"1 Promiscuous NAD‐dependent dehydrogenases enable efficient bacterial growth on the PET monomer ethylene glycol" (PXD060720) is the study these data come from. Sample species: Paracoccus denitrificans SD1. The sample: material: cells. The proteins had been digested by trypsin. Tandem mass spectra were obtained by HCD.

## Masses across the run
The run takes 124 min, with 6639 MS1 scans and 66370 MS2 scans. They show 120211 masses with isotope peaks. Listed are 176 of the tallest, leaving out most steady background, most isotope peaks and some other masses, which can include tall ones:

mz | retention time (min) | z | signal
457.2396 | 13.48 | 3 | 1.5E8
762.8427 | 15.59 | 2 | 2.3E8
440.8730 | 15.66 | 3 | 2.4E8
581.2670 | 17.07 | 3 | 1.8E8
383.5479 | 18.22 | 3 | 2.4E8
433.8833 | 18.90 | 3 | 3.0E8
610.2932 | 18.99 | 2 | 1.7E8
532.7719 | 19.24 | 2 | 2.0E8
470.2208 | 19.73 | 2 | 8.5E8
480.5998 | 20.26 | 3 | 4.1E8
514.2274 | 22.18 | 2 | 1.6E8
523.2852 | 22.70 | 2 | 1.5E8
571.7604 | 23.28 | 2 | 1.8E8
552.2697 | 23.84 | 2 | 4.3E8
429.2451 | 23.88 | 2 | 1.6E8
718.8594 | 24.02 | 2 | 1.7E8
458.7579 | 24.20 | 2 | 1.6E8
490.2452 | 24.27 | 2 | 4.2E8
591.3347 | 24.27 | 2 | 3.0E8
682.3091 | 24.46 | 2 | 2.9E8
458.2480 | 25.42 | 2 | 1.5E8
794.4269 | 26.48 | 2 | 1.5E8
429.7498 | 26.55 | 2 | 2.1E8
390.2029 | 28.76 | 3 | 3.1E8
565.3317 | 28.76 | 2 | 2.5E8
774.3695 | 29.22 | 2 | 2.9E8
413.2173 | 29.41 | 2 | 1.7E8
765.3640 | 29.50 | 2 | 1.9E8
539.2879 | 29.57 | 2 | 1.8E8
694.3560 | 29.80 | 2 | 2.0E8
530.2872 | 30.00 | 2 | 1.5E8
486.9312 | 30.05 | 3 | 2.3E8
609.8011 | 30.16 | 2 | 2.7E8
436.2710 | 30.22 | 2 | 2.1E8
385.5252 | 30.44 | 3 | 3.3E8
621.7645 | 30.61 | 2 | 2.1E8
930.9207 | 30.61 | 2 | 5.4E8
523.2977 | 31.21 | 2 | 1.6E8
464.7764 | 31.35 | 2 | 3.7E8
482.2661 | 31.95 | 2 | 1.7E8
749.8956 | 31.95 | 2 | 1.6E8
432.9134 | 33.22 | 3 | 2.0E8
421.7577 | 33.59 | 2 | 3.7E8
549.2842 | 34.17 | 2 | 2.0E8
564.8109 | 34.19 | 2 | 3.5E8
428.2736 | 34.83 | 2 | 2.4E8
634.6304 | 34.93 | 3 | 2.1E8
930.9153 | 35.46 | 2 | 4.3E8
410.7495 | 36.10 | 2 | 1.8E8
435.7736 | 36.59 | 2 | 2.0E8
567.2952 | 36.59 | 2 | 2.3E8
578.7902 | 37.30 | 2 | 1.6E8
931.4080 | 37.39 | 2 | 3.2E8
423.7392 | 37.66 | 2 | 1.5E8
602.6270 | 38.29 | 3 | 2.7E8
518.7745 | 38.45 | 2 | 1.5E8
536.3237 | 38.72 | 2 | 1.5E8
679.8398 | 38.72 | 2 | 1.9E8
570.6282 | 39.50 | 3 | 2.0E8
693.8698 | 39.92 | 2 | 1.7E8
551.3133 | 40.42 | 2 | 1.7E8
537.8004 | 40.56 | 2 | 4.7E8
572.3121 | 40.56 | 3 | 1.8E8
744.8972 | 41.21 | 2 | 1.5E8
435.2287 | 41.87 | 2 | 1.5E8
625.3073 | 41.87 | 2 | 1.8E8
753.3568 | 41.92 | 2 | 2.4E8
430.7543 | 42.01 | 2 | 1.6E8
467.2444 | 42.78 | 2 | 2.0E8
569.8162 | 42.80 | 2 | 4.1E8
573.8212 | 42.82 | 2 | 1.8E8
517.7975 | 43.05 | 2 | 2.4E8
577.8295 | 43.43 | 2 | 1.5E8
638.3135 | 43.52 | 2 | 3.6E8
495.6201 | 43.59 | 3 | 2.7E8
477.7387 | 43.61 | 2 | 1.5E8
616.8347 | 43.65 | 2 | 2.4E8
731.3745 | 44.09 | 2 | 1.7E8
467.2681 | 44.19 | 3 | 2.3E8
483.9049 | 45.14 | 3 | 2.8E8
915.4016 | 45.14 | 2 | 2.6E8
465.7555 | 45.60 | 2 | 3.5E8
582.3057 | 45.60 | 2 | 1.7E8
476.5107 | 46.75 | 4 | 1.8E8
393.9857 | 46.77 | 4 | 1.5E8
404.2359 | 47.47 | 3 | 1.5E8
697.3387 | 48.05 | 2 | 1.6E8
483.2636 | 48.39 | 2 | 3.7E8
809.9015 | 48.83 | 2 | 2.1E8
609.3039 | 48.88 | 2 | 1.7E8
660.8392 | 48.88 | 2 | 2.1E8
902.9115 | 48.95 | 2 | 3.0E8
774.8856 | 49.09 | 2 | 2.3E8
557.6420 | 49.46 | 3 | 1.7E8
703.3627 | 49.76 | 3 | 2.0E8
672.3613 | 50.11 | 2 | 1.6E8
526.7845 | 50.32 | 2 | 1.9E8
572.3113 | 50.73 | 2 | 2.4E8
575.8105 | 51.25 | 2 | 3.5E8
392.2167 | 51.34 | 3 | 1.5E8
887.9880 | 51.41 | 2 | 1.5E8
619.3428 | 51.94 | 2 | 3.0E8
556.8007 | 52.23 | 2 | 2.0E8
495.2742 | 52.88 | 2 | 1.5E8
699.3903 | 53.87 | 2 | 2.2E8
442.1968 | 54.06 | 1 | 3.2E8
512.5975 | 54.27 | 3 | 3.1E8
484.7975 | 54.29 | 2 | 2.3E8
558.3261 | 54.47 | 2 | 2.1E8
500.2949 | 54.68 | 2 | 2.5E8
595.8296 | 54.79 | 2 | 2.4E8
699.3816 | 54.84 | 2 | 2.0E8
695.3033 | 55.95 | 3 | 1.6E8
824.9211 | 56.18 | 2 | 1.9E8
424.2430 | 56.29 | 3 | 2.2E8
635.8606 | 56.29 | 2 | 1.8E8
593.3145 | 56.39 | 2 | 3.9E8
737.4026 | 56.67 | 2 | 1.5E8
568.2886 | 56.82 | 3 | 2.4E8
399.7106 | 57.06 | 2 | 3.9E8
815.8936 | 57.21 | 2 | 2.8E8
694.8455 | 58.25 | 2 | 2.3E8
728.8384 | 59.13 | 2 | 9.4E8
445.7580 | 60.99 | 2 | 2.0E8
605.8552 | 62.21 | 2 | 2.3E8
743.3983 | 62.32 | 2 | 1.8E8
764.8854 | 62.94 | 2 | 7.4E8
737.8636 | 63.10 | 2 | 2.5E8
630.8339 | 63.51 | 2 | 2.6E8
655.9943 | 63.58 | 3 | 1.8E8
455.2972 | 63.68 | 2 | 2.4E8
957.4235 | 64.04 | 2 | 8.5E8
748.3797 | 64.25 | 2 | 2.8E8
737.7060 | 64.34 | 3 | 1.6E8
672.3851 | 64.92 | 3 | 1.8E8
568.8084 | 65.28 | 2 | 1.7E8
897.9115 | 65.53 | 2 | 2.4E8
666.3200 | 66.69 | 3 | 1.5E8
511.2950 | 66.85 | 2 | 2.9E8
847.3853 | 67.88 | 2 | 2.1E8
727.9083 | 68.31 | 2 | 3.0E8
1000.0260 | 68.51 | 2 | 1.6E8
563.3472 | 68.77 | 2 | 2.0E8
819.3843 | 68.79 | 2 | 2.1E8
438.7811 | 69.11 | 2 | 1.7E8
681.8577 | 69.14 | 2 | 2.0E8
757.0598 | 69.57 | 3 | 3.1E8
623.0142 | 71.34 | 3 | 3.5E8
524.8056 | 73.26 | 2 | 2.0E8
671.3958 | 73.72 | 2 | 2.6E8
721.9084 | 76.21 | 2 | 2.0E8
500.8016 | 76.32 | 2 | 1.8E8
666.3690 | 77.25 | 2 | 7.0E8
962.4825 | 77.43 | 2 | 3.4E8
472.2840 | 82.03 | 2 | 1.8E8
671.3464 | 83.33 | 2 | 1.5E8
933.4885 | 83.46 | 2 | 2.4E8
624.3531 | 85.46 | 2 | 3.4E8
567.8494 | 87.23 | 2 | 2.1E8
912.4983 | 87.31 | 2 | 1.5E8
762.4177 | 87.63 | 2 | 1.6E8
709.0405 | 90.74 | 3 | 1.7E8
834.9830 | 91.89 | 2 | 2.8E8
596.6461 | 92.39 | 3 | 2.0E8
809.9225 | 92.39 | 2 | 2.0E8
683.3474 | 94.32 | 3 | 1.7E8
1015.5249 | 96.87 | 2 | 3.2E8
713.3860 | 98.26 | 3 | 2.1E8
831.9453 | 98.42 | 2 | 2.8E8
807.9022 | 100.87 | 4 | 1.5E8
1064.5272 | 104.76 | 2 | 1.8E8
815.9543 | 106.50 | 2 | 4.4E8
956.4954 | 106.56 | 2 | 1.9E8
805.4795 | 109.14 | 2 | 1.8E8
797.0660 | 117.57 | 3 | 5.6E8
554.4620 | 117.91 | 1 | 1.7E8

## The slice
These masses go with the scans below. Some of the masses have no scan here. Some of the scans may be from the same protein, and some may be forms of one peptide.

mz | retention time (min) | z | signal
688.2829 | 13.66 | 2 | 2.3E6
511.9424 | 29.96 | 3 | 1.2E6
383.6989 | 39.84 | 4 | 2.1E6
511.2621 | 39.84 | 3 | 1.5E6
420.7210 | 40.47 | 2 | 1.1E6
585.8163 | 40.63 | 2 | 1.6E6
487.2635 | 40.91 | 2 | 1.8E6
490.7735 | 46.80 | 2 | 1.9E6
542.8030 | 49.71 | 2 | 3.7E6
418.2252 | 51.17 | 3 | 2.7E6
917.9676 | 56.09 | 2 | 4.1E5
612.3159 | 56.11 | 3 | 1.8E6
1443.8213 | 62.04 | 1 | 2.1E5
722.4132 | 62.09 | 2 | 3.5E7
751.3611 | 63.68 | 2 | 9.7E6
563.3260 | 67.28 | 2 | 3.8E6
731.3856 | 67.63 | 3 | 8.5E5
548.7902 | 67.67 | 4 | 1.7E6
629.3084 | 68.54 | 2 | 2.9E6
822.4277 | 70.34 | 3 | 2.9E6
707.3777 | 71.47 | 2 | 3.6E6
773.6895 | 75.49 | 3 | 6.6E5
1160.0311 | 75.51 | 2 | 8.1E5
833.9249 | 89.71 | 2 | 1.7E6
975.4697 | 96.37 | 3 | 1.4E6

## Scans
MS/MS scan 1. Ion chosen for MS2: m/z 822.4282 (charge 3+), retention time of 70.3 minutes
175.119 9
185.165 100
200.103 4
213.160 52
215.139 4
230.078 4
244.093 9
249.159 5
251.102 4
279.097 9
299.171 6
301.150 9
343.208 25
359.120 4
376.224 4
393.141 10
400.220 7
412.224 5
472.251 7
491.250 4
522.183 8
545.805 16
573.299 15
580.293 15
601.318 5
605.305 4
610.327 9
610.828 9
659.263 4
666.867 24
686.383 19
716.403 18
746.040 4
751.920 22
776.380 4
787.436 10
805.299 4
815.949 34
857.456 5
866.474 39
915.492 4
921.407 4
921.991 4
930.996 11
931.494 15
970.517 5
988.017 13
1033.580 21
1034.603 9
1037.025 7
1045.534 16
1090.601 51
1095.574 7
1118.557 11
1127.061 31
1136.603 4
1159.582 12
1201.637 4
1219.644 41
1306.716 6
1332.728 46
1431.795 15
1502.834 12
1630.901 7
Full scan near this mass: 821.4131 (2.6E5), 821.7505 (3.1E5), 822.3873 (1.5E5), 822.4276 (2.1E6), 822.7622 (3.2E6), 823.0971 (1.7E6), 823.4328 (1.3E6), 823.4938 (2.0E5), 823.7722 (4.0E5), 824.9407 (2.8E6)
Potential peptides: {"VIYDNETGAAVIEGPIHLTEPAR": 0.99}
Matched peaks: y1 = 175.119, a2 = 185.165, internal-GAA = 200.103, b2 = 213.160, internal-LT = 215.139, internal-DN = 230.078, internal-NE = 244.093, internal-YD-CO = 251.102, internal-YD = 279.097, internal-GAAV = 299.171, internal-TGAA = 301.150, y3 = 343.208, internal-DNE = 359.120, b3 = 376.224, internal-YDN = 393.141, y7++ = 412.224, y4 = 472.251, b4 = 491.250, internal-YDNE = 522.183, y10++ = 545.805, y5 = 573.299, y11-H2O++ = 601.318, y11++ = 610.327, y11++ iso1 = 610.828, y12++ = 666.867, y6 = 686.383, y13++ = 716.403, y14++ = 751.920, y15++ = 787.436, y16++ = 815.949, y17++ = 866.474, y18-H2O++ = 921.991, y18++ = 930.996, y18++ iso1 = 931.494, y19++ = 988.017, y9 = 1033.580, y20-NH3++ = 1037.025, y20++ = 1045.534, y10 = 1090.601, y21-NH3++ = 1118.557, y21++ = 1127.061, y11-H2O = 1201.637, y11 = 1219.644, y12 = 1332.728, y13 = 1431.795, y14 = 1502.834, y16 = 1630.901

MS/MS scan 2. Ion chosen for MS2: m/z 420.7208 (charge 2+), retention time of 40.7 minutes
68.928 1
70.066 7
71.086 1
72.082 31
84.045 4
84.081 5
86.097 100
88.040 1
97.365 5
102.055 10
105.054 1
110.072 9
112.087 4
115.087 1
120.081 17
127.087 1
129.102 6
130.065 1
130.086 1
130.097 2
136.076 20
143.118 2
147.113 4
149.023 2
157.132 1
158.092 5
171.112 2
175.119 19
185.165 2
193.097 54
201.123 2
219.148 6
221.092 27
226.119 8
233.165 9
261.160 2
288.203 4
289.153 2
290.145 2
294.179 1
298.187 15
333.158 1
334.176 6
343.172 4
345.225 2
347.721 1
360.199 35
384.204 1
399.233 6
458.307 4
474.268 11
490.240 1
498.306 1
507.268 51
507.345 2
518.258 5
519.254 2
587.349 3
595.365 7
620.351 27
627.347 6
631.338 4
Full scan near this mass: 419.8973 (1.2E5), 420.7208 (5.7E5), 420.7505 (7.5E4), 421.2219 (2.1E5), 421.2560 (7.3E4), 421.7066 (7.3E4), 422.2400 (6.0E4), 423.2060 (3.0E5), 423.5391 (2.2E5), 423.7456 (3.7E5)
Potential peptides: {"GYLFGGAR": 0.98}
Matched peaks: L/I immonium = 86.097, R-NH3 immonium = 112.087, F immonium = 120.081, Y immonium = 136.076, y1-NH3 = 158.092, y1 = 175.119, a2 = 193.097, b2 = 221.092, internal-LF-CO = 233.165, internal-LF = 261.160, internal-FGGA = 333.158, b3 = 334.176, y4-NH3 = 343.172, y4 = 360.199, y5-NH3 = 490.240, y5 = 507.268, y6 = 620.351

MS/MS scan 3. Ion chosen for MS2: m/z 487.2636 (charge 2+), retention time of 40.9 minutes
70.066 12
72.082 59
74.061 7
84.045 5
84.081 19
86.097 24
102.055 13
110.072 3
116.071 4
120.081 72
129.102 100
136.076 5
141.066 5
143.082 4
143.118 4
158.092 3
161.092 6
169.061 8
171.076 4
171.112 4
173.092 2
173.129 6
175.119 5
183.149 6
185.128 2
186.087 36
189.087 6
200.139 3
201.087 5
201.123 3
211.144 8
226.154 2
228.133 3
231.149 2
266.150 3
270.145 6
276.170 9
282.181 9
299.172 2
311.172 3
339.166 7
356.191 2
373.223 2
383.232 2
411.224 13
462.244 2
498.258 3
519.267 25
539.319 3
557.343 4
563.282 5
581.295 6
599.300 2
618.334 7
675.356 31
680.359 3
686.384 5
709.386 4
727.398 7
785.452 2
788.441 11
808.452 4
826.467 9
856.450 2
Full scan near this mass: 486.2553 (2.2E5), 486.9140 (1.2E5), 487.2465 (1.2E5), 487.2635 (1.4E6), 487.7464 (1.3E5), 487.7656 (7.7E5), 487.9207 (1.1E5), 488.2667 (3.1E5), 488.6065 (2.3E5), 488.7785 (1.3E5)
Potential peptides: {"ANLGVGWTR": 0.99}
Matched peaks: V immonium = 72.082, T immonium = 74.061, L/I immonium = 86.097, a2 = 158.092, b2-NH3 = 169.061, y1 = 175.119, b2 = 186.087, y2 = 276.170, b3 = 299.172, b4-NH3 = 339.166, b4 = 356.191, y3 = 462.244, y4 = 519.267, y5 = 618.334, y6 = 675.356, y7 = 788.441

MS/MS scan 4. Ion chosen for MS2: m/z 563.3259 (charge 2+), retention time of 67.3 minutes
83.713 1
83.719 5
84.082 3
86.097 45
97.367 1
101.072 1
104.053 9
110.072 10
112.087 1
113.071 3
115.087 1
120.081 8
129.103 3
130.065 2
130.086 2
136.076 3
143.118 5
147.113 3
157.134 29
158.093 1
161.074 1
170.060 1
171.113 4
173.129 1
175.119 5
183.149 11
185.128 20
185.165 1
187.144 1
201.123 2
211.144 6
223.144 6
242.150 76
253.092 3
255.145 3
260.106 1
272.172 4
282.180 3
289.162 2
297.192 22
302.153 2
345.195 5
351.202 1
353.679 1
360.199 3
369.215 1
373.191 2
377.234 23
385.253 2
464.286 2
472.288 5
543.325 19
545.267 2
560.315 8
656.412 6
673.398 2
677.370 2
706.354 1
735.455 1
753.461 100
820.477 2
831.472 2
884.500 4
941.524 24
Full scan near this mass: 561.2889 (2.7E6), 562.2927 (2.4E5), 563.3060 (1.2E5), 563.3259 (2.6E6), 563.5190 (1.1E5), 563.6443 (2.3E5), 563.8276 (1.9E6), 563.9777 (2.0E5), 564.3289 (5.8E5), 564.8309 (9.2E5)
Potential peptides: {"ALGMPIASLPR": 0.99}
Matched peaks: L/I immonium = 86.097, M immonium = 104.053, R-NH3 immonium = 112.087, internal-LG-CO = 143.118, a2 = 157.134, y1-NH3 = 158.093, internal-LG = 171.113, internal-SL-CO = 173.129, y1 = 175.119, internal-PI-CO = 183.149, b2 = 185.128, internal-SL = 201.123, internal-PI = 211.144, b3 = 242.150, y2-NH3 = 255.145, y2 = 272.172, internal-PIA = 282.180, internal-LGM = 302.153, a4 = 345.195, internal-PIAS = 369.215, b4 = 373.191, y7++ = 377.234, y3 = 385.253, y4 = 472.288, y5 = 543.325, y6 = 656.412, y7-H2O = 735.455, y7 = 753.461, y8 = 884.500, y9 = 941.524

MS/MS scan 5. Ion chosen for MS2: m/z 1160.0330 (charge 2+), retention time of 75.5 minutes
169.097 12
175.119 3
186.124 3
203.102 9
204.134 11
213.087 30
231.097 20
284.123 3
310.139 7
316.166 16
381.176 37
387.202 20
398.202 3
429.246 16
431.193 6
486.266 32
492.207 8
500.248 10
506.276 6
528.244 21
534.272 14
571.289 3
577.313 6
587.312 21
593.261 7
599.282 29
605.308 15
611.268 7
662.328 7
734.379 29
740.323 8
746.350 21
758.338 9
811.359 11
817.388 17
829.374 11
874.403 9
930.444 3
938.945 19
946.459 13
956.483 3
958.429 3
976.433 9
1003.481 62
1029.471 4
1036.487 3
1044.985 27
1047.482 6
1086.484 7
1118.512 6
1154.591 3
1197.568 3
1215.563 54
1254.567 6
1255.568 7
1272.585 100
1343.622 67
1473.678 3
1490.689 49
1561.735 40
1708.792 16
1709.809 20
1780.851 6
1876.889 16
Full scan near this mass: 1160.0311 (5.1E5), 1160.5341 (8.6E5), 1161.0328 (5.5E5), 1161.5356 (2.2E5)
Potential peptides: {"TEPDPAFAFAGPDGPDFTGPQGK": 0.99}
Matched peaks: internal-PA = 169.097, y2-H2O = 186.124, a2 = 203.102, y2 = 204.134, b2-H2O = 213.087, b2 = 231.097, internal-DPA = 284.123, b3-H2O = 310.139, internal-PAF = 316.166, internal-PDPA = 381.176, internal-PAFA = 387.202, y4 = 429.246, internal-DPAF = 431.193, y5 = 486.266, internal-PDPAF = 528.244, internal-PAFAF = 534.272, y6 = 587.312, b6-H2O = 593.261, y12-H2O++ = 599.282, internal-PAFAFA = 605.308, b6 = 611.268, y7 = 734.379, b7-H2O = 740.323, b7 = 758.338, b8-H2O = 811.359, b8 = 829.374, y19-NH3++ = 930.444, y19++ = 938.945, y9 = 946.459, b9-H2O = 958.429, b9 = 976.433, y10 = 1003.481, b10-H2O = 1029.471, y21-NH3++ = 1036.487, y21++ = 1044.985, b10 = 1047.482, b11-H2O = 1086.484, y11 = 1118.512, y12-H2O = 1197.568, y12 = 1215.563, y13-H2O = 1254.567, y13-NH3 = 1255.568, y13 = 1272.585, y14 = 1343.622, y15-NH3 = 1473.678, y15 = 1490.689, y16 = 1561.735, y17 = 1708.792, y17 iso1 = 1709.809, y19 = 1876.889

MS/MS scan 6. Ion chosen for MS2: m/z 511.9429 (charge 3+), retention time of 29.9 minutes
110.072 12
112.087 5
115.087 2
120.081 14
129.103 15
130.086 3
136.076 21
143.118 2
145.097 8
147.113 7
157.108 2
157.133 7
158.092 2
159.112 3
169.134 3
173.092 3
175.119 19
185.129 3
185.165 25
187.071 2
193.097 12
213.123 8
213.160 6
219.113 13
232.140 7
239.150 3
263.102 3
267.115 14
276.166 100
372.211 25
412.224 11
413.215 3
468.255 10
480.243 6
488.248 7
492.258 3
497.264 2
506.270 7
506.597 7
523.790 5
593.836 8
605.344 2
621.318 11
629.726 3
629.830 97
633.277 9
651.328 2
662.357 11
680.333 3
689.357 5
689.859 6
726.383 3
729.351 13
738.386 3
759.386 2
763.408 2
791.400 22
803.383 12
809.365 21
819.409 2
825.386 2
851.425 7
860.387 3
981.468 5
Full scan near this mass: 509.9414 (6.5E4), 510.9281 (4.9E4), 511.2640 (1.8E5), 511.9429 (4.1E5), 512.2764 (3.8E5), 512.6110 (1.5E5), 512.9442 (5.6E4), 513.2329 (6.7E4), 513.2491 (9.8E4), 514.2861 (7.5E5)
Potential peptides: {"RFTSLGEVRPDTR": 0.99}
Matched peaks: R-NH3 immonium = 112.087, F immonium = 120.081, y1-H2O = 157.108, y1-NH3 = 158.092, y1 = 175.119, internal-GE = 187.071, y2 = 276.166, y6++ = 372.211, internal-VRPD = 468.255, y4 = 488.248, b4 = 492.258, precursor-NH3+++ = 506.270, b9++ = 523.790, b5 = 605.344, b11-NH3++ = 621.318, b11++ = 629.830, b6 = 662.357, y12++ = 689.357, y12++ iso1 = 689.859, y6-NH3 = 726.383, a7 = 763.408, b7 = 791.400

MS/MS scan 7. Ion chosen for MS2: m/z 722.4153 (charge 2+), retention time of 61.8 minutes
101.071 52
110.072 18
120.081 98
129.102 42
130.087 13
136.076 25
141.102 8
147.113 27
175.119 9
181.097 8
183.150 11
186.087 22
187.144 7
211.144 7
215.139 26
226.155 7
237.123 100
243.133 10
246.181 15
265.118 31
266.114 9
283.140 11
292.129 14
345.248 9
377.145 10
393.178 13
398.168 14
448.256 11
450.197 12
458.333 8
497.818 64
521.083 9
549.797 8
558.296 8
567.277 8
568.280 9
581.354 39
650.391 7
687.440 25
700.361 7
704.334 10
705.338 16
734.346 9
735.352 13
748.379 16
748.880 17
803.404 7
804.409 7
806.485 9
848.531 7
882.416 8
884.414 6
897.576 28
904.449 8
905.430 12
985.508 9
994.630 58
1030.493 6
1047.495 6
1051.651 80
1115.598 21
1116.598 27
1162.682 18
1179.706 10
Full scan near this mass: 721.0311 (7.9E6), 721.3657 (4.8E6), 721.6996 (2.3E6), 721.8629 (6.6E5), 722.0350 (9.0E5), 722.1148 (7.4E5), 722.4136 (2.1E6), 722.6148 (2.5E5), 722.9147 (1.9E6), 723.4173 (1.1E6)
Potential peptides: {"TYQGPPITQIVVK": 0.99}
Matched peaks: Q immonium = 101.071, y1-H2O = 129.102, y1-NH3 = 130.087, Y immonium = 136.076, y1 = 147.113, internal-PI-CO = 183.150, internal-QG = 186.087, internal-IT-CO = 187.144, internal-PI = 211.144, internal-IT = 215.139, a2 = 237.123, y2 = 246.181, b2 = 265.118, internal-QGP = 283.140, internal-YQ = 292.129, y3 = 345.248, b3 = 393.178, b4 = 450.197, y4 = 458.333, y9++ = 497.818, y11-H2O++ = 581.354, internal-PPITQI = 650.391, y6 = 687.440, y8 = 897.576, y9 = 994.630, y10 = 1051.651, y11-NH3 = 1162.682, y11 = 1179.706

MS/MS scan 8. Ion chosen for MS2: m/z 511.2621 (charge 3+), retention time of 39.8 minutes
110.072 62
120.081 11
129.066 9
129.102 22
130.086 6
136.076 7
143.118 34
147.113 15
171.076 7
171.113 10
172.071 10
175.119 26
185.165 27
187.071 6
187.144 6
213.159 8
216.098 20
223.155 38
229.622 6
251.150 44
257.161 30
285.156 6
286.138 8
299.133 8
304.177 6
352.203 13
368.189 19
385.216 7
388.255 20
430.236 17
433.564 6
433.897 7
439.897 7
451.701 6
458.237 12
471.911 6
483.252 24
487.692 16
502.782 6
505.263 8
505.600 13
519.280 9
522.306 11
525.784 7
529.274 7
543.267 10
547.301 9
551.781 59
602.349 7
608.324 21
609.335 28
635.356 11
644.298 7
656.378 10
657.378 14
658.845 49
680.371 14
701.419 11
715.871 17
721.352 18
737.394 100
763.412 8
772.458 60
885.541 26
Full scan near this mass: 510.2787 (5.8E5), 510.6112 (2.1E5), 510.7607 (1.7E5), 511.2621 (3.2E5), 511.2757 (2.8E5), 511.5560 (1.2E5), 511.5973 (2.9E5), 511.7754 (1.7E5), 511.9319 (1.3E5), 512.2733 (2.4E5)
Potential peptides: {"TNTLHFDRPQFR": 0.99}
Matched peaks: H immonium = 110.072, F immonium = 120.081, y1 = 175.119, b2 = 216.098, b3-H2O = 299.133, y2-H2O = 304.177, y5++ = 352.203, b4 = 430.236, y7++ = 483.252, precursor-H2O+++ = 505.263, precursor-H2O+++ iso1 = 505.600, y8-NH3++ = 543.267, y4 = 547.301, y8++ = 551.781, y9++ = 608.324, y10++ = 658.845, y11++ = 715.871

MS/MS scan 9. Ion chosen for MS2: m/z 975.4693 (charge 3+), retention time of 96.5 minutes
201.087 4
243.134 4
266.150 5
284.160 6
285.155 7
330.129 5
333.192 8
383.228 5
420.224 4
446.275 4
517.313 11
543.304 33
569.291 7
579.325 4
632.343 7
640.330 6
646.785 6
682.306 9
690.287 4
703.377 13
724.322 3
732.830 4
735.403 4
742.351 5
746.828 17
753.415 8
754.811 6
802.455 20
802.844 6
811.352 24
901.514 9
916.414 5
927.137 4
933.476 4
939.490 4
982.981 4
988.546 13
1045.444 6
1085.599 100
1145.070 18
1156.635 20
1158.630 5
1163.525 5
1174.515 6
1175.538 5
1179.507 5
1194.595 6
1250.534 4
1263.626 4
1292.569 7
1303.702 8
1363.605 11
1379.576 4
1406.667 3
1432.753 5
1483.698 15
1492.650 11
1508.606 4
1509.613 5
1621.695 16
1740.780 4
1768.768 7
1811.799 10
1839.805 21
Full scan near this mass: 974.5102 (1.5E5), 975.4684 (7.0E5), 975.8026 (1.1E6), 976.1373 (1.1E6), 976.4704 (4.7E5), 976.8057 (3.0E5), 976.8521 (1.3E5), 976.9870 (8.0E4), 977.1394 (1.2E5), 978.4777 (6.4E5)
Potential peptides: {"IGNYESLRDDEAEEFAPSVVADALWK": 0.99}
Matched peaks: internal-EA = 201.087, internal-PSV-H2O = 266.150, internal-PSV = 284.160, b3 = 285.155, internal-EAE = 330.129, y2 = 333.192, internal-PSVV = 383.228, y3 = 446.275, y4 = 517.313, y10++ = 543.304, internal-PSVVAD = 569.291, y5 = 632.343, b11++ = 646.785, b12++ = 682.306, y6 = 703.377, b13++ = 746.828, y7 = 802.455, b14-NH3++ = 802.844, b14++ = 811.352, y8 = 901.514, b8 = 933.476, y9 = 988.546, y10 = 1085.599, y11 = 1156.635, b10 = 1163.525, b11 = 1292.569, y12 = 1303.702, b12 = 1363.605, y13 = 1432.753, b13 = 1492.650, b14 = 1621.695, a15 = 1740.780, b15 = 1768.768, a16 = 1811.799, b16 = 1839.805

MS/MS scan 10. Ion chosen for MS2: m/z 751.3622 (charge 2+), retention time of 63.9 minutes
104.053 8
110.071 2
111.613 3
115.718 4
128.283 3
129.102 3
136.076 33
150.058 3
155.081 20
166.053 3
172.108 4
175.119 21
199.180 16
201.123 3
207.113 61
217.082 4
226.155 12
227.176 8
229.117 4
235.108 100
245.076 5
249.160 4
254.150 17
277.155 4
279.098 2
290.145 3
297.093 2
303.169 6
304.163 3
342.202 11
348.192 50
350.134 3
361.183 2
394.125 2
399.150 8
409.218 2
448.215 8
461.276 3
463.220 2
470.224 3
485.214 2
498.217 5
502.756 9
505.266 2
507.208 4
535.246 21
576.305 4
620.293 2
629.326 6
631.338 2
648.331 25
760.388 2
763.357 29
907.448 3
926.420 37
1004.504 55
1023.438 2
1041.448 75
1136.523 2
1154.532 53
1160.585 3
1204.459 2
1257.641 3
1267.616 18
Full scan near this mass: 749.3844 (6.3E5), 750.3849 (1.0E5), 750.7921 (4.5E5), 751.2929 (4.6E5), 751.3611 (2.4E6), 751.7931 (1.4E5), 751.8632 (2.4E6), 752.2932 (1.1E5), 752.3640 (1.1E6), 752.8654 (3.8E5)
Potential peptides: {"AYLLDYDISSADR": 0.99}
Matched peaks: Y immonium = 136.076, y1 = 175.119, internal-LL-CO = 199.180, internal-IS = 201.123, a2 = 207.113, internal-LL = 227.176, internal-LD = 229.117, b2 = 235.108, internal-YL-CO = 249.160, internal-YL = 277.155, internal-DY = 279.098, y2 = 290.145, internal-LLD = 342.202, b3 = 348.192, y3 = 361.183, internal-DYD = 394.125, y4 = 448.215, b4 = 461.276, internal-YLLD = 505.266, internal-LDYD = 507.208, y5 = 535.246, b5 = 576.305, y6 = 648.331, y7 = 763.357, y8 = 926.420, y9-H2O = 1023.438, y9 = 1041.448, y10-H2O = 1136.523, y10 = 1154.532, y11 = 1267.616
Looks chimeric with: DEPGVPFEVVEER, 2+, precursor 751.36. Ions: b2 = 245.076, y2 = 304.163, b4 = 399.150, b5 = 498.217, y5 = 631.338, y6 = 760.388, y7 = 907.448, y8 = 1004.504, y11 = 1257.641

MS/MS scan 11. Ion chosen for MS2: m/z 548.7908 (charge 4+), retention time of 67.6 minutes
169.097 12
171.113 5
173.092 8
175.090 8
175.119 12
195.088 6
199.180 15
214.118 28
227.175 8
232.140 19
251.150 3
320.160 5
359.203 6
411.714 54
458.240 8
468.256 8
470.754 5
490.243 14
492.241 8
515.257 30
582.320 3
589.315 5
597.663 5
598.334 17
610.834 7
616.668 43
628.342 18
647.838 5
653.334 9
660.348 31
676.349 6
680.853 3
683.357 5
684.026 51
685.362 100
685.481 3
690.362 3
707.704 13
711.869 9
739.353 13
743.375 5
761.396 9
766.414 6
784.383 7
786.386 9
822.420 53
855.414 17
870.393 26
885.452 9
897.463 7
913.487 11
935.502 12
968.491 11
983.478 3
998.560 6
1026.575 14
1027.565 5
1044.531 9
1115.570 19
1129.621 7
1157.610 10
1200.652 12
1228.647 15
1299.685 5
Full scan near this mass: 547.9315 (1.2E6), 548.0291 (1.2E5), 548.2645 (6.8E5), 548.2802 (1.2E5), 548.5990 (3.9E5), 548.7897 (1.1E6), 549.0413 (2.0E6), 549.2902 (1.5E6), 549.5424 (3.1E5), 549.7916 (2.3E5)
Potential peptides: {"AAAMGLRPGGDIFIHGLGPEGR": 0.99}
Matched peaks: internal-GL = 171.113, y1 = 175.119, internal-HG = 195.088, b3 = 214.118, y2 = 232.140, internal-IH = 251.150, y8++ = 411.714, y4 = 458.240, y9++ = 468.256, b11-H2O++ = 490.243, y17+++ = 597.663, y11++ = 598.334, y18+++ = 616.668, y6 = 628.342, y19+++ = 660.348, y20+++ = 684.026, y7 = 685.362, y21+++ = 707.704, y15++ = 761.396, y8 = 822.420, y9 = 935.502
Looks chimeric with: TAFMQGDLSTVMSPR, 3+, precursor 547.60. Ions: b2 = 173.092, b3 = 320.160, y3 = 359.203, y5 = 589.315, y6 = 690.362

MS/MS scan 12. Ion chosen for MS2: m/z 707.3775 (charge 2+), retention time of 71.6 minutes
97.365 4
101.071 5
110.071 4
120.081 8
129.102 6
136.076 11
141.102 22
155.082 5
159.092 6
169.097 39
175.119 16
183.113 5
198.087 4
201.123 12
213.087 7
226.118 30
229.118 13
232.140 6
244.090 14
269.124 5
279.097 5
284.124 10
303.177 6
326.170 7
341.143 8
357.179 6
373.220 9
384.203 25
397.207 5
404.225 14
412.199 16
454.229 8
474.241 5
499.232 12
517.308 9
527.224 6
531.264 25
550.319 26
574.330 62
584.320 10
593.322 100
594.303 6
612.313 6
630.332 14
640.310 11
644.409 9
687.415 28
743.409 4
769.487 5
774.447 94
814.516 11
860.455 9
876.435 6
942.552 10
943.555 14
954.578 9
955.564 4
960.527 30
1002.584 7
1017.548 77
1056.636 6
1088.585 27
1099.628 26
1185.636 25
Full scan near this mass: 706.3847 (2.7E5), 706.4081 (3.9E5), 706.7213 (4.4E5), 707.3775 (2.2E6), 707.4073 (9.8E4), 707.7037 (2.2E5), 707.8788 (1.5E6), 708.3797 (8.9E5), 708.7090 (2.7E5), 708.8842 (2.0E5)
Potential peptides: {"IDPAGWSIGLTAGR": 0.99}
Matched peaks: internal-PA-CO = 141.102, W immonium = 159.092, internal-PA = 169.097, y1 = 175.119, a2 = 201.123, internal-DP = 213.087, internal-PAG = 226.118, b2 = 229.118, y2 = 232.140, internal-DPA = 284.124, y3 = 303.177, b3 = 326.170, internal-DPAG = 341.143, b4 = 397.207, y4 = 404.225, internal-PAGW = 412.199, b5 = 454.229, internal-PAGWS = 499.232, y5 = 517.308, y6 = 574.330, y12-H2O++ = 584.320, y12++ = 593.322, a6 = 612.313, b6 = 640.310, y7 = 687.415, y8 = 774.447, y9 = 960.527, y10 = 1017.548, y11 = 1088.585, y12 = 1185.636

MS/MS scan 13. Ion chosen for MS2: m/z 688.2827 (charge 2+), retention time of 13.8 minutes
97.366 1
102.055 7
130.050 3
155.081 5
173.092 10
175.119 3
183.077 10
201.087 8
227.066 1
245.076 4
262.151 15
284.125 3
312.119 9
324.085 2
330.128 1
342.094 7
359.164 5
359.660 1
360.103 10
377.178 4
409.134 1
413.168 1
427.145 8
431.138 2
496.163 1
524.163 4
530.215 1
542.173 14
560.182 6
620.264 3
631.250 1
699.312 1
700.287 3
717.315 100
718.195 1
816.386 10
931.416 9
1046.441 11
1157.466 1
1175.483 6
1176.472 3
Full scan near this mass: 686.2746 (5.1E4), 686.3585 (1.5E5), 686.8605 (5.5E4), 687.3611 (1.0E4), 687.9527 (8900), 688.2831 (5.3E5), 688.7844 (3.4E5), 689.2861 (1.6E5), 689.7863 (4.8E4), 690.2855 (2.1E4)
Potential peptides: {"EAEDDVPNEDSR": 0.99}
Matched peaks: a1 = 102.055, a2 = 173.092, y1 = 175.119, b2-H2O = 183.077, b2 = 201.087, internal-ED-H2O = 227.066, internal-ED = 245.076, y2 = 262.151, b3-H2O = 312.119, b3 = 330.128, internal-EDD-H2O = 342.094, y6++ = 359.164, internal-EDD = 360.103, y3 = 377.178, b4-H2O = 427.145, internal-AEDD = 431.138, b5-H2O = 542.173, b5 = 560.182, y5 = 620.264, y6-H2O = 699.312, y6-NH3 = 700.287, y6 = 717.315, y7 = 816.386, y8 = 931.416, y9 = 1046.441, y10-H2O = 1157.466, y10 = 1175.483

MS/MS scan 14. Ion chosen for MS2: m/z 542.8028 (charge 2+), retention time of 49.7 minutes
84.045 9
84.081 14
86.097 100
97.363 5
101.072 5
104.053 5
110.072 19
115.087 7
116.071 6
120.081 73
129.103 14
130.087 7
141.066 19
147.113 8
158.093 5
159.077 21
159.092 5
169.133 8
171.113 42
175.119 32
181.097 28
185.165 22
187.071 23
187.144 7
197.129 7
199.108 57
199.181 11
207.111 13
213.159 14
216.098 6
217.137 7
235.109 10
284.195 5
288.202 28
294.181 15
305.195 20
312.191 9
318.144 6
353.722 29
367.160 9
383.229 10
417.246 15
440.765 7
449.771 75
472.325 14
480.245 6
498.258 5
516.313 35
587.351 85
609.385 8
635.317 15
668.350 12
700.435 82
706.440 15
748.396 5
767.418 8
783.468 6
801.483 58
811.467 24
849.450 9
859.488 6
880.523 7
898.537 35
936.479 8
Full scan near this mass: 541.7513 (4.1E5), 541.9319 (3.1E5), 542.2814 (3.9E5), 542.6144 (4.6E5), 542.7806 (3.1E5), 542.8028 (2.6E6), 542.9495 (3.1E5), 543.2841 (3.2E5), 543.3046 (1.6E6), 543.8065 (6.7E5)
Potential peptides: {"ADPTLAVELR": 0.99}
Matched peaks: E-H2O immonium = 84.045, L/I immonium = 86.097, y1-NH3 = 158.093, a2 = 159.077, internal-AV = 171.113, y1 = 175.119, internal-PT-H2O = 181.097, b2 = 187.071, internal-PT = 199.108, internal-LAV = 284.195, y2 = 288.202, y5++ = 294.181, internal-PTL = 312.191, b4-H2O = 367.160, internal-PTLA = 383.229, y3 = 417.246, y8-H2O++ = 440.765, y8++ = 449.771, b5-H2O = 480.245, b5 = 498.258, y4 = 516.313, y5 = 587.351, y6 = 700.435, y7-H2O = 783.468, y7 = 801.483, y8-H2O = 880.523, y8 = 898.537

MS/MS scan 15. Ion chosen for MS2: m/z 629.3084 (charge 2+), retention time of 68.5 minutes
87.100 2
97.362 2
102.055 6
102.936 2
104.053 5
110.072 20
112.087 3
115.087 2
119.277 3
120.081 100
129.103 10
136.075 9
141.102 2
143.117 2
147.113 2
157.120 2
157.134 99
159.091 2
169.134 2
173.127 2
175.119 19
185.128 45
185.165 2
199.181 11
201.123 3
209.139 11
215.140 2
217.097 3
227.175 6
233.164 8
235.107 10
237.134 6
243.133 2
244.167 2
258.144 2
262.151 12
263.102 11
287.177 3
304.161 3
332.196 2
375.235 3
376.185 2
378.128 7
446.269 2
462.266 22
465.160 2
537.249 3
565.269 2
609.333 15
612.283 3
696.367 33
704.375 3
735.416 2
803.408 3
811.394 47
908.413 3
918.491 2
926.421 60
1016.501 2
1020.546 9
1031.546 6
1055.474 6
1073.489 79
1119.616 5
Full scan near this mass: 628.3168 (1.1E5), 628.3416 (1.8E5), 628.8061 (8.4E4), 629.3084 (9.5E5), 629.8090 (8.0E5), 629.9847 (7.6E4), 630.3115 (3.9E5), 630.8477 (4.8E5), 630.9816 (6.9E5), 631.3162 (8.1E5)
Potential peptides: {"ALFDDSFSISR": 0.99}
Matched peaks: R-NH3 immonium = 112.087, F immonium = 120.081, a2 = 157.134, internal-SI-CO = 173.127, y1 = 175.119, b2 = 185.128, internal-SI = 201.123, internal-SF-H2O = 217.097, internal-SF = 235.107, y2 = 262.151, internal-FD = 263.102, b3 = 332.196, y3 = 375.235, internal-LFD = 376.185, internal-FDD = 378.128, y4 = 462.266, internal-FDDS = 465.160, y9++ = 537.249, y5 = 609.333, y6 = 696.367, y7 = 811.394, y8-H2O = 908.413, y8 = 926.421, y9-H2O = 1055.474, y9 = 1073.489

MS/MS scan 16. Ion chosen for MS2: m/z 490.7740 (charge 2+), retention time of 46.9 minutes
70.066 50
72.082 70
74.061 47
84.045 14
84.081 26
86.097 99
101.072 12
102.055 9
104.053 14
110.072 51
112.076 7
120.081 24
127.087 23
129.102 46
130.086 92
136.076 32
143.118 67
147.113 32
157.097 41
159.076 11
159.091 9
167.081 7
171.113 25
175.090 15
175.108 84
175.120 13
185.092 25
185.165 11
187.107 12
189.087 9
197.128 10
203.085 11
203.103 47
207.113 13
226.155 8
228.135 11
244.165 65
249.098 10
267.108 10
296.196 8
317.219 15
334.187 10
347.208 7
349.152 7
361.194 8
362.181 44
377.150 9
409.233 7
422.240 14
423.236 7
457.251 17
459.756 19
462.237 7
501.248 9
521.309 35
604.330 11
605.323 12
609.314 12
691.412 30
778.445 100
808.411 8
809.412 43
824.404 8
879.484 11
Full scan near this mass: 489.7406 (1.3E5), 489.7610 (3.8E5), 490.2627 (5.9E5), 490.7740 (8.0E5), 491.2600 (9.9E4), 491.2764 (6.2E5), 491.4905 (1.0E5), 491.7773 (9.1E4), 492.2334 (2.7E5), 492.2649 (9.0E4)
Potential peptides: {"TTSGLGFGIK": 0.99}
Matched peaks: a1 = 74.061, K-NH3 immonium = 84.081, L/I immonium = 86.097, F immonium = 120.081, y1-H2O = 129.102, y1-NH3 = 130.086, y1 = 147.113, a2 = 175.108, b2-H2O = 185.092, b2 = 203.103, internal-GLG = 228.135, y3 = 317.219, y5 = 521.309, y7 = 691.412, y8 = 778.445

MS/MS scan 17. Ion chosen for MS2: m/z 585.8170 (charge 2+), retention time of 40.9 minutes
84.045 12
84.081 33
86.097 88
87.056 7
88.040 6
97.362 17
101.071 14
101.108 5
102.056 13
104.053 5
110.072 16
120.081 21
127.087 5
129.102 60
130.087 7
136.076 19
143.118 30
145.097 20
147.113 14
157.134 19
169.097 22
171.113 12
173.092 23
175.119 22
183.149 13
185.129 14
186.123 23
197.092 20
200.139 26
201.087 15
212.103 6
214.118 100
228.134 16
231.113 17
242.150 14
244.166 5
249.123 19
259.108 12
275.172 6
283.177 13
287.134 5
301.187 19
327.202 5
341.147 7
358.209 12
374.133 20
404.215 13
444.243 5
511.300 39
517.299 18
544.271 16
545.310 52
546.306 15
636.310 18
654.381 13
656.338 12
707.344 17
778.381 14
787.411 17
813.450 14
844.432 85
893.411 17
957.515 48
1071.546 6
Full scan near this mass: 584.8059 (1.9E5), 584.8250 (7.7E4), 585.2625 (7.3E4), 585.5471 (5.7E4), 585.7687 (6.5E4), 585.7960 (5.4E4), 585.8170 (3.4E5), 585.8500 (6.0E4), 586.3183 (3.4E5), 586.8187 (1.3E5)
Potential peptides: {"VNLGNQPFGPK": 0.99}
Matched peaks: Q-NH3 immonium = 84.045, K-NH3 immonium = 84.081, L/I immonium = 86.097, N immonium = 87.056, Q immonium = 101.071, K immonium = 101.108, F immonium = 120.081, y1-H2O = 129.102, y1-NH3 = 130.087, internal-LG-CO = 143.118, y1 = 147.113, internal-LG = 171.113, a2 = 186.123, b2-NH3 = 197.092, internal-NL-CO = 200.139, b2 = 214.118, internal-NL = 228.134, y2 = 244.166, y3-H2O = 283.177, y3 = 301.187, b3 = 327.202, y5 = 545.310, y6-NH3 = 656.338, y7 = 787.411, y8 = 844.432, y9 = 957.515

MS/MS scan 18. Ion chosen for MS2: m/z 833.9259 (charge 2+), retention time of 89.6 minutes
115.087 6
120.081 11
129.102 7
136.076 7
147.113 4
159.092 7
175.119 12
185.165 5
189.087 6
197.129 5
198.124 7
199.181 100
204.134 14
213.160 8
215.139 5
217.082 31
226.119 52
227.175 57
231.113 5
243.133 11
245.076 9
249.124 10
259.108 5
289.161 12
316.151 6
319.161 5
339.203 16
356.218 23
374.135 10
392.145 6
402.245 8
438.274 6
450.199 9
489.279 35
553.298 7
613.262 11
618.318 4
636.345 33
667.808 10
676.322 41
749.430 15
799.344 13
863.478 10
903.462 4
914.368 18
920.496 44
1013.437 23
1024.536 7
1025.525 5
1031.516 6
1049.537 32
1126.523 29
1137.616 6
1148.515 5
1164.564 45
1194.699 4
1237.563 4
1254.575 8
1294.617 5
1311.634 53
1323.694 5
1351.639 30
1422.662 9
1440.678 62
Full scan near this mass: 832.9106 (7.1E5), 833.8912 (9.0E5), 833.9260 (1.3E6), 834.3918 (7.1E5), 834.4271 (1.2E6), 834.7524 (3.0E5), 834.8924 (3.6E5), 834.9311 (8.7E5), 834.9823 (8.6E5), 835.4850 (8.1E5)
Potential peptides: {"LIEFDEGNLFSLNR": 0.99}
Matched peaks: F immonium = 120.081, y1 = 175.119, a2 = 199.181, internal-IE-CO = 215.139, b2 = 227.175, internal-IE = 243.133, internal-DE = 245.076, y2 = 289.161, b3 = 356.218, internal-EFD-H2O = 374.135, internal-EFD = 392.145, y3 = 402.245, y4 = 489.279, b5 = 618.318, y5 = 636.345, y6 = 749.430, y7 = 863.478, y8-NH3 = 903.462, y8 = 920.496, y9 = 1049.537, y10 = 1164.564, y11-NH3 = 1294.617, y11 = 1311.634, y12-H2O = 1422.662, y12 = 1440.678
Looks chimeric with: TDVPQIVDWYMDGK, 2+, precursor 833.89. Ions: y1 = 147.113, y2 = 204.134, b2 = 217.082, b3 = 316.151, y3 = 319.161, y4 = 450.199, y5 = 613.262, y6 = 799.344, y7 = 914.368, y8 = 1013.437, y9 = 1126.523, y10 = 1254.575, y11 = 1351.639

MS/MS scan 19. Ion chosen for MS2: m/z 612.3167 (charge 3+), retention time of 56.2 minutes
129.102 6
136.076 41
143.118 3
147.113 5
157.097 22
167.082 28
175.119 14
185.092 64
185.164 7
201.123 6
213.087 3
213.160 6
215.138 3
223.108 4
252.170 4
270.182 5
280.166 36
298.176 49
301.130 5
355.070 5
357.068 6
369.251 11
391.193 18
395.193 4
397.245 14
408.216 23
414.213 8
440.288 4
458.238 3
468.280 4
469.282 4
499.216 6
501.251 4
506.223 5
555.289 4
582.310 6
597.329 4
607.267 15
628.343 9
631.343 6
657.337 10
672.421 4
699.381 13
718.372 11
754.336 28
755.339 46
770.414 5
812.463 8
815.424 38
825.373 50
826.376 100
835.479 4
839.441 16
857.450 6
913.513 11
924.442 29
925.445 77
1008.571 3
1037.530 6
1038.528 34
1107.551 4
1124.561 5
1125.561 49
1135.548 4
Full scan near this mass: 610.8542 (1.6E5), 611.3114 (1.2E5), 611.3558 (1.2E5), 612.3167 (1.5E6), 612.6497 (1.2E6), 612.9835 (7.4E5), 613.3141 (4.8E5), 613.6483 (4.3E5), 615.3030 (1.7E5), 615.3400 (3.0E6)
Potential peptides: {"YHLSVGISYPSAQDVAK": 0.99}
Matched peaks: y1-H2O = 129.102, Y immonium = 136.076, y1 = 147.113, y2-NH3 = 201.123, b2 = 301.130, y8++ = 408.216, b3 = 414.213, b4 = 501.251, b5-H2O = 582.310, y6 = 631.343, b6 = 657.337, y7 = 718.372, b7 = 770.414, y8 = 815.424, b8-H2O = 839.441, b8 = 857.450

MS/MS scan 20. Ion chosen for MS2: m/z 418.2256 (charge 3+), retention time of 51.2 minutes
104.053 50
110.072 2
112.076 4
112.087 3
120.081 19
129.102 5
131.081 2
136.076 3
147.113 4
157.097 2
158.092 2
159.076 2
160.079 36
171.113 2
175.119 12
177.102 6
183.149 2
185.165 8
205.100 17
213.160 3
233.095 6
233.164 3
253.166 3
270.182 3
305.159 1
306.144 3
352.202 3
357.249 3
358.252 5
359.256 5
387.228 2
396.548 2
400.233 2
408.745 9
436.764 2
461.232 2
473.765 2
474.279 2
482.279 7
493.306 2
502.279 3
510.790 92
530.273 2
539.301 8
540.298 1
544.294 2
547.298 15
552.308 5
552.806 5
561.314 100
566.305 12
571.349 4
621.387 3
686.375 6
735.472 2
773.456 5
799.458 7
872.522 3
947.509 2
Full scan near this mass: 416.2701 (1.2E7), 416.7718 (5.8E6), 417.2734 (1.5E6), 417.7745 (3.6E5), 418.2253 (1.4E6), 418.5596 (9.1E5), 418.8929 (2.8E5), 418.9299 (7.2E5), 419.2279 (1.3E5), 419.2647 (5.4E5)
Potential peptides: {"MTGFLRPQFR": 0.99}
Matched peaks: M immonium = 104.053, R-NH3 immonium = 112.087, F immonium = 120.081, internal-TG-CO = 131.081, y1-NH3 = 158.092, internal-TG = 159.076, y1 = 175.119, a2 = 205.100, b2 = 233.095, y2-NH3 = 305.159, internal-TGF = 306.144, y5++ = 352.202, y6-NH3++ = 400.233, y6++ = 408.745, y7-NH3++ = 473.765, internal-GFLR = 474.279, y7++ = 482.279, y8-NH3++ = 502.279, y8++ = 510.790, y4-NH3 = 530.273, y4 = 547.298, y9-H2O++ = 552.308, y9-NH3++ = 552.806, y9++ = 561.314, y5-NH3 = 686.375, y6-NH3 = 799.458

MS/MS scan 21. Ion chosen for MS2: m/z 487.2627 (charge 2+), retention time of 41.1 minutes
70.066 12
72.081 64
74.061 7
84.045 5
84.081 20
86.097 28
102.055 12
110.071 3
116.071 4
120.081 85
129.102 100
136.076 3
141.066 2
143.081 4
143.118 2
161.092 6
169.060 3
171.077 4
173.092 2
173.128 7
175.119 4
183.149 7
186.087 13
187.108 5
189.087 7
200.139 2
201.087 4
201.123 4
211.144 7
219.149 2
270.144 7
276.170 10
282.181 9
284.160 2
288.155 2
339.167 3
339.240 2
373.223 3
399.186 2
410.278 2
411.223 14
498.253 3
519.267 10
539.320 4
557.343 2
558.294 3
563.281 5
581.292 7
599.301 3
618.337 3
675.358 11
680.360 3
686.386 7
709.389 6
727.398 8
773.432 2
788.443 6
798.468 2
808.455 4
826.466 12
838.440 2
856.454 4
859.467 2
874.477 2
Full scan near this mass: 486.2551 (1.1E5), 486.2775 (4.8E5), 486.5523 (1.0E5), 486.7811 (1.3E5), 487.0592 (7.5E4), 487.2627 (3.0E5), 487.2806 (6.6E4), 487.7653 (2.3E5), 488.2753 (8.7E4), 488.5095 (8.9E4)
Same precursor as scan 3 and at about the same time. Recurring here: that scan's b2, y1, y2, y4, y5, y6 and y7.
Potential peptides: {"ANLGVGWTR": 0.99}
Matched peaks: V immonium = 72.081, T immonium = 74.061, L/I immonium = 86.097, b2-NH3 = 169.060, y1 = 175.119, b2 = 186.087, y2 = 276.170, b4-NH3 = 339.167, y4 = 519.267, y5 = 618.337, y6 = 675.358, y7 = 788.443

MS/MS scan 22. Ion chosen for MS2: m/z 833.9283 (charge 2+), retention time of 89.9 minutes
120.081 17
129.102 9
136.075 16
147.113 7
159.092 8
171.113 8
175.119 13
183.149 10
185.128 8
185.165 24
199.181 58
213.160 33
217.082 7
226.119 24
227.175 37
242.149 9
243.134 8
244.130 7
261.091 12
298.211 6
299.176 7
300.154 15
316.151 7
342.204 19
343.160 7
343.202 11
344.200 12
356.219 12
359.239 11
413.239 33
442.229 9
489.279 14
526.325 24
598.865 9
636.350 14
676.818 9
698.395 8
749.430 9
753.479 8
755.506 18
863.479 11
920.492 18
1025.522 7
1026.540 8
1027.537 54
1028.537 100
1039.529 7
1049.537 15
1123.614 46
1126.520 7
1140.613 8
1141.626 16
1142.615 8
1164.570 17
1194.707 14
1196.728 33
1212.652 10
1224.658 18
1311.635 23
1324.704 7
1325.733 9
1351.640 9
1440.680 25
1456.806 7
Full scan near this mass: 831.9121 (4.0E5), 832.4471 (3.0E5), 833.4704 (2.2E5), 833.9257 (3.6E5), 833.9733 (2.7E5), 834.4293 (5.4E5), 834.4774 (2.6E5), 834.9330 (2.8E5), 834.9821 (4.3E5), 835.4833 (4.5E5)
Same precursor as scan 18 and at about the same time. The peaks in common include that scan's y5, y6, y7, y8, y9, y10, y11 and y12.
Potential peptides: {"LIEFDEGNLFSLNR": 0.99}
Matched peaks: F immonium = 120.081, y1 = 175.119, a2 = 199.181, b2 = 227.175, b3 = 356.219, y4 = 489.279, y5 = 636.350, y6 = 749.430, y7 = 863.479, y8 = 920.492, y9 = 1049.537, y10 = 1164.570, y11 = 1311.635, y12 = 1440.680
Looks chimeric with: LIDLALPMTGPGQALR, 2+, precursor 833.47. Ions: b3 = 342.204, y3 = 359.239, b5 = 526.325, y7 = 698.395, y10 = 1027.537, y11 = 1140.613

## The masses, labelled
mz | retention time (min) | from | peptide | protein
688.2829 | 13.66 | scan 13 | EAEDDVPNEDSR | lptD
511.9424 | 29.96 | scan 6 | RFTSLGEVRPDTR | lptD
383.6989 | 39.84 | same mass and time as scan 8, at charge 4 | TNTLHFDRPQFR | lptD
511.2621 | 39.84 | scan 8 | TNTLHFDRPQFR | lptD
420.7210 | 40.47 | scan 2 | GYLFGGAR | lptD
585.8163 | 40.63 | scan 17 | VNLGNQPFGPK | L,D-TPase catalytic domain-containing protein (A1B571)
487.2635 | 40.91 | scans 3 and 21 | ANLGVGWTR | lptD
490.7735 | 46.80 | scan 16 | TTSGLGFGIK | lptD
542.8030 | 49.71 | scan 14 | ADPTLAVELR | lptD
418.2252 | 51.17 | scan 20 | MTGFLRPQFR | lptD
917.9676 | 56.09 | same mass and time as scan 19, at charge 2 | YHLSVGISYPSAQDVAK | L,D-TPase catalytic domain-containing protein (A1B571)
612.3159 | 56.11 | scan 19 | YHLSVGISYPSAQDVAK | L,D-TPase catalytic domain-containing protein (A1B571)
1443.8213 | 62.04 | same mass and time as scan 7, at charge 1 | TYQGPPITQIVVK | L,D-TPase catalytic domain-containing protein (A1B571)
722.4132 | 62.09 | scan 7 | TYQGPPITQIVVK | L,D-TPase catalytic domain-containing protein (A1B571)
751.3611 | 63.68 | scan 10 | AYLLDYDISSADR | lptD
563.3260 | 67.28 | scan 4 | ALGMPIASLPR | lptD
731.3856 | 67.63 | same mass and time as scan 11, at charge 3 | AAAMGLRPGGDIFIHGLGPEGR | L,D-TPase catalytic domain-containing protein (A1B571)
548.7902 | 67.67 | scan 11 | AAAMGLRPGGDIFIHGLGPEGR | L,D-TPase catalytic domain-containing protein (A1B571)
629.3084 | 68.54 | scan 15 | ALFDDSFSISR | lptD
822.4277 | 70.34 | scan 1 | VIYDNETGAAVIEGPIHLTEPAR | lptD
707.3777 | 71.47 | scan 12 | IDPAGWSIGLTAGR | lptD
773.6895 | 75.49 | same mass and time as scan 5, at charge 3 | TEPDPAFAFAGPDGPDFTGPQGK | lptD
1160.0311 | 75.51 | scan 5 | TEPDPAFAFAGPDGPDFTGPQGK | lptD
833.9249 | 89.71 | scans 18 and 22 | LIEFDEGNLFSLNR | lptD
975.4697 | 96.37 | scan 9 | IGNYESLRDDEAEEFAPSVVADALWK | lptD

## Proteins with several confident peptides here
- Scans 1, 2, 3, 4, 5, 6, 8, 9, 10, 12, 13, 14, 15, 16, 18, 20, 21 and 22: 16 peptides of LPS-assembly protein LptD (lptD, A1B0G7). These scans cover residues 141-163, 249-271, 282-301, 359-366, 386-398, 418-443, 524-533, 560-585, 598-620, 624-646, 669-679 and 765-777 of its 804 residues.
- Scans 7, 11, 17 and 19: 4 peptides of L,D-TPase catalytic domain-containing protein (Pden_2578, A1B571). These scans cover residues 31-43, 63-73 and 97-135 of its 171 residues.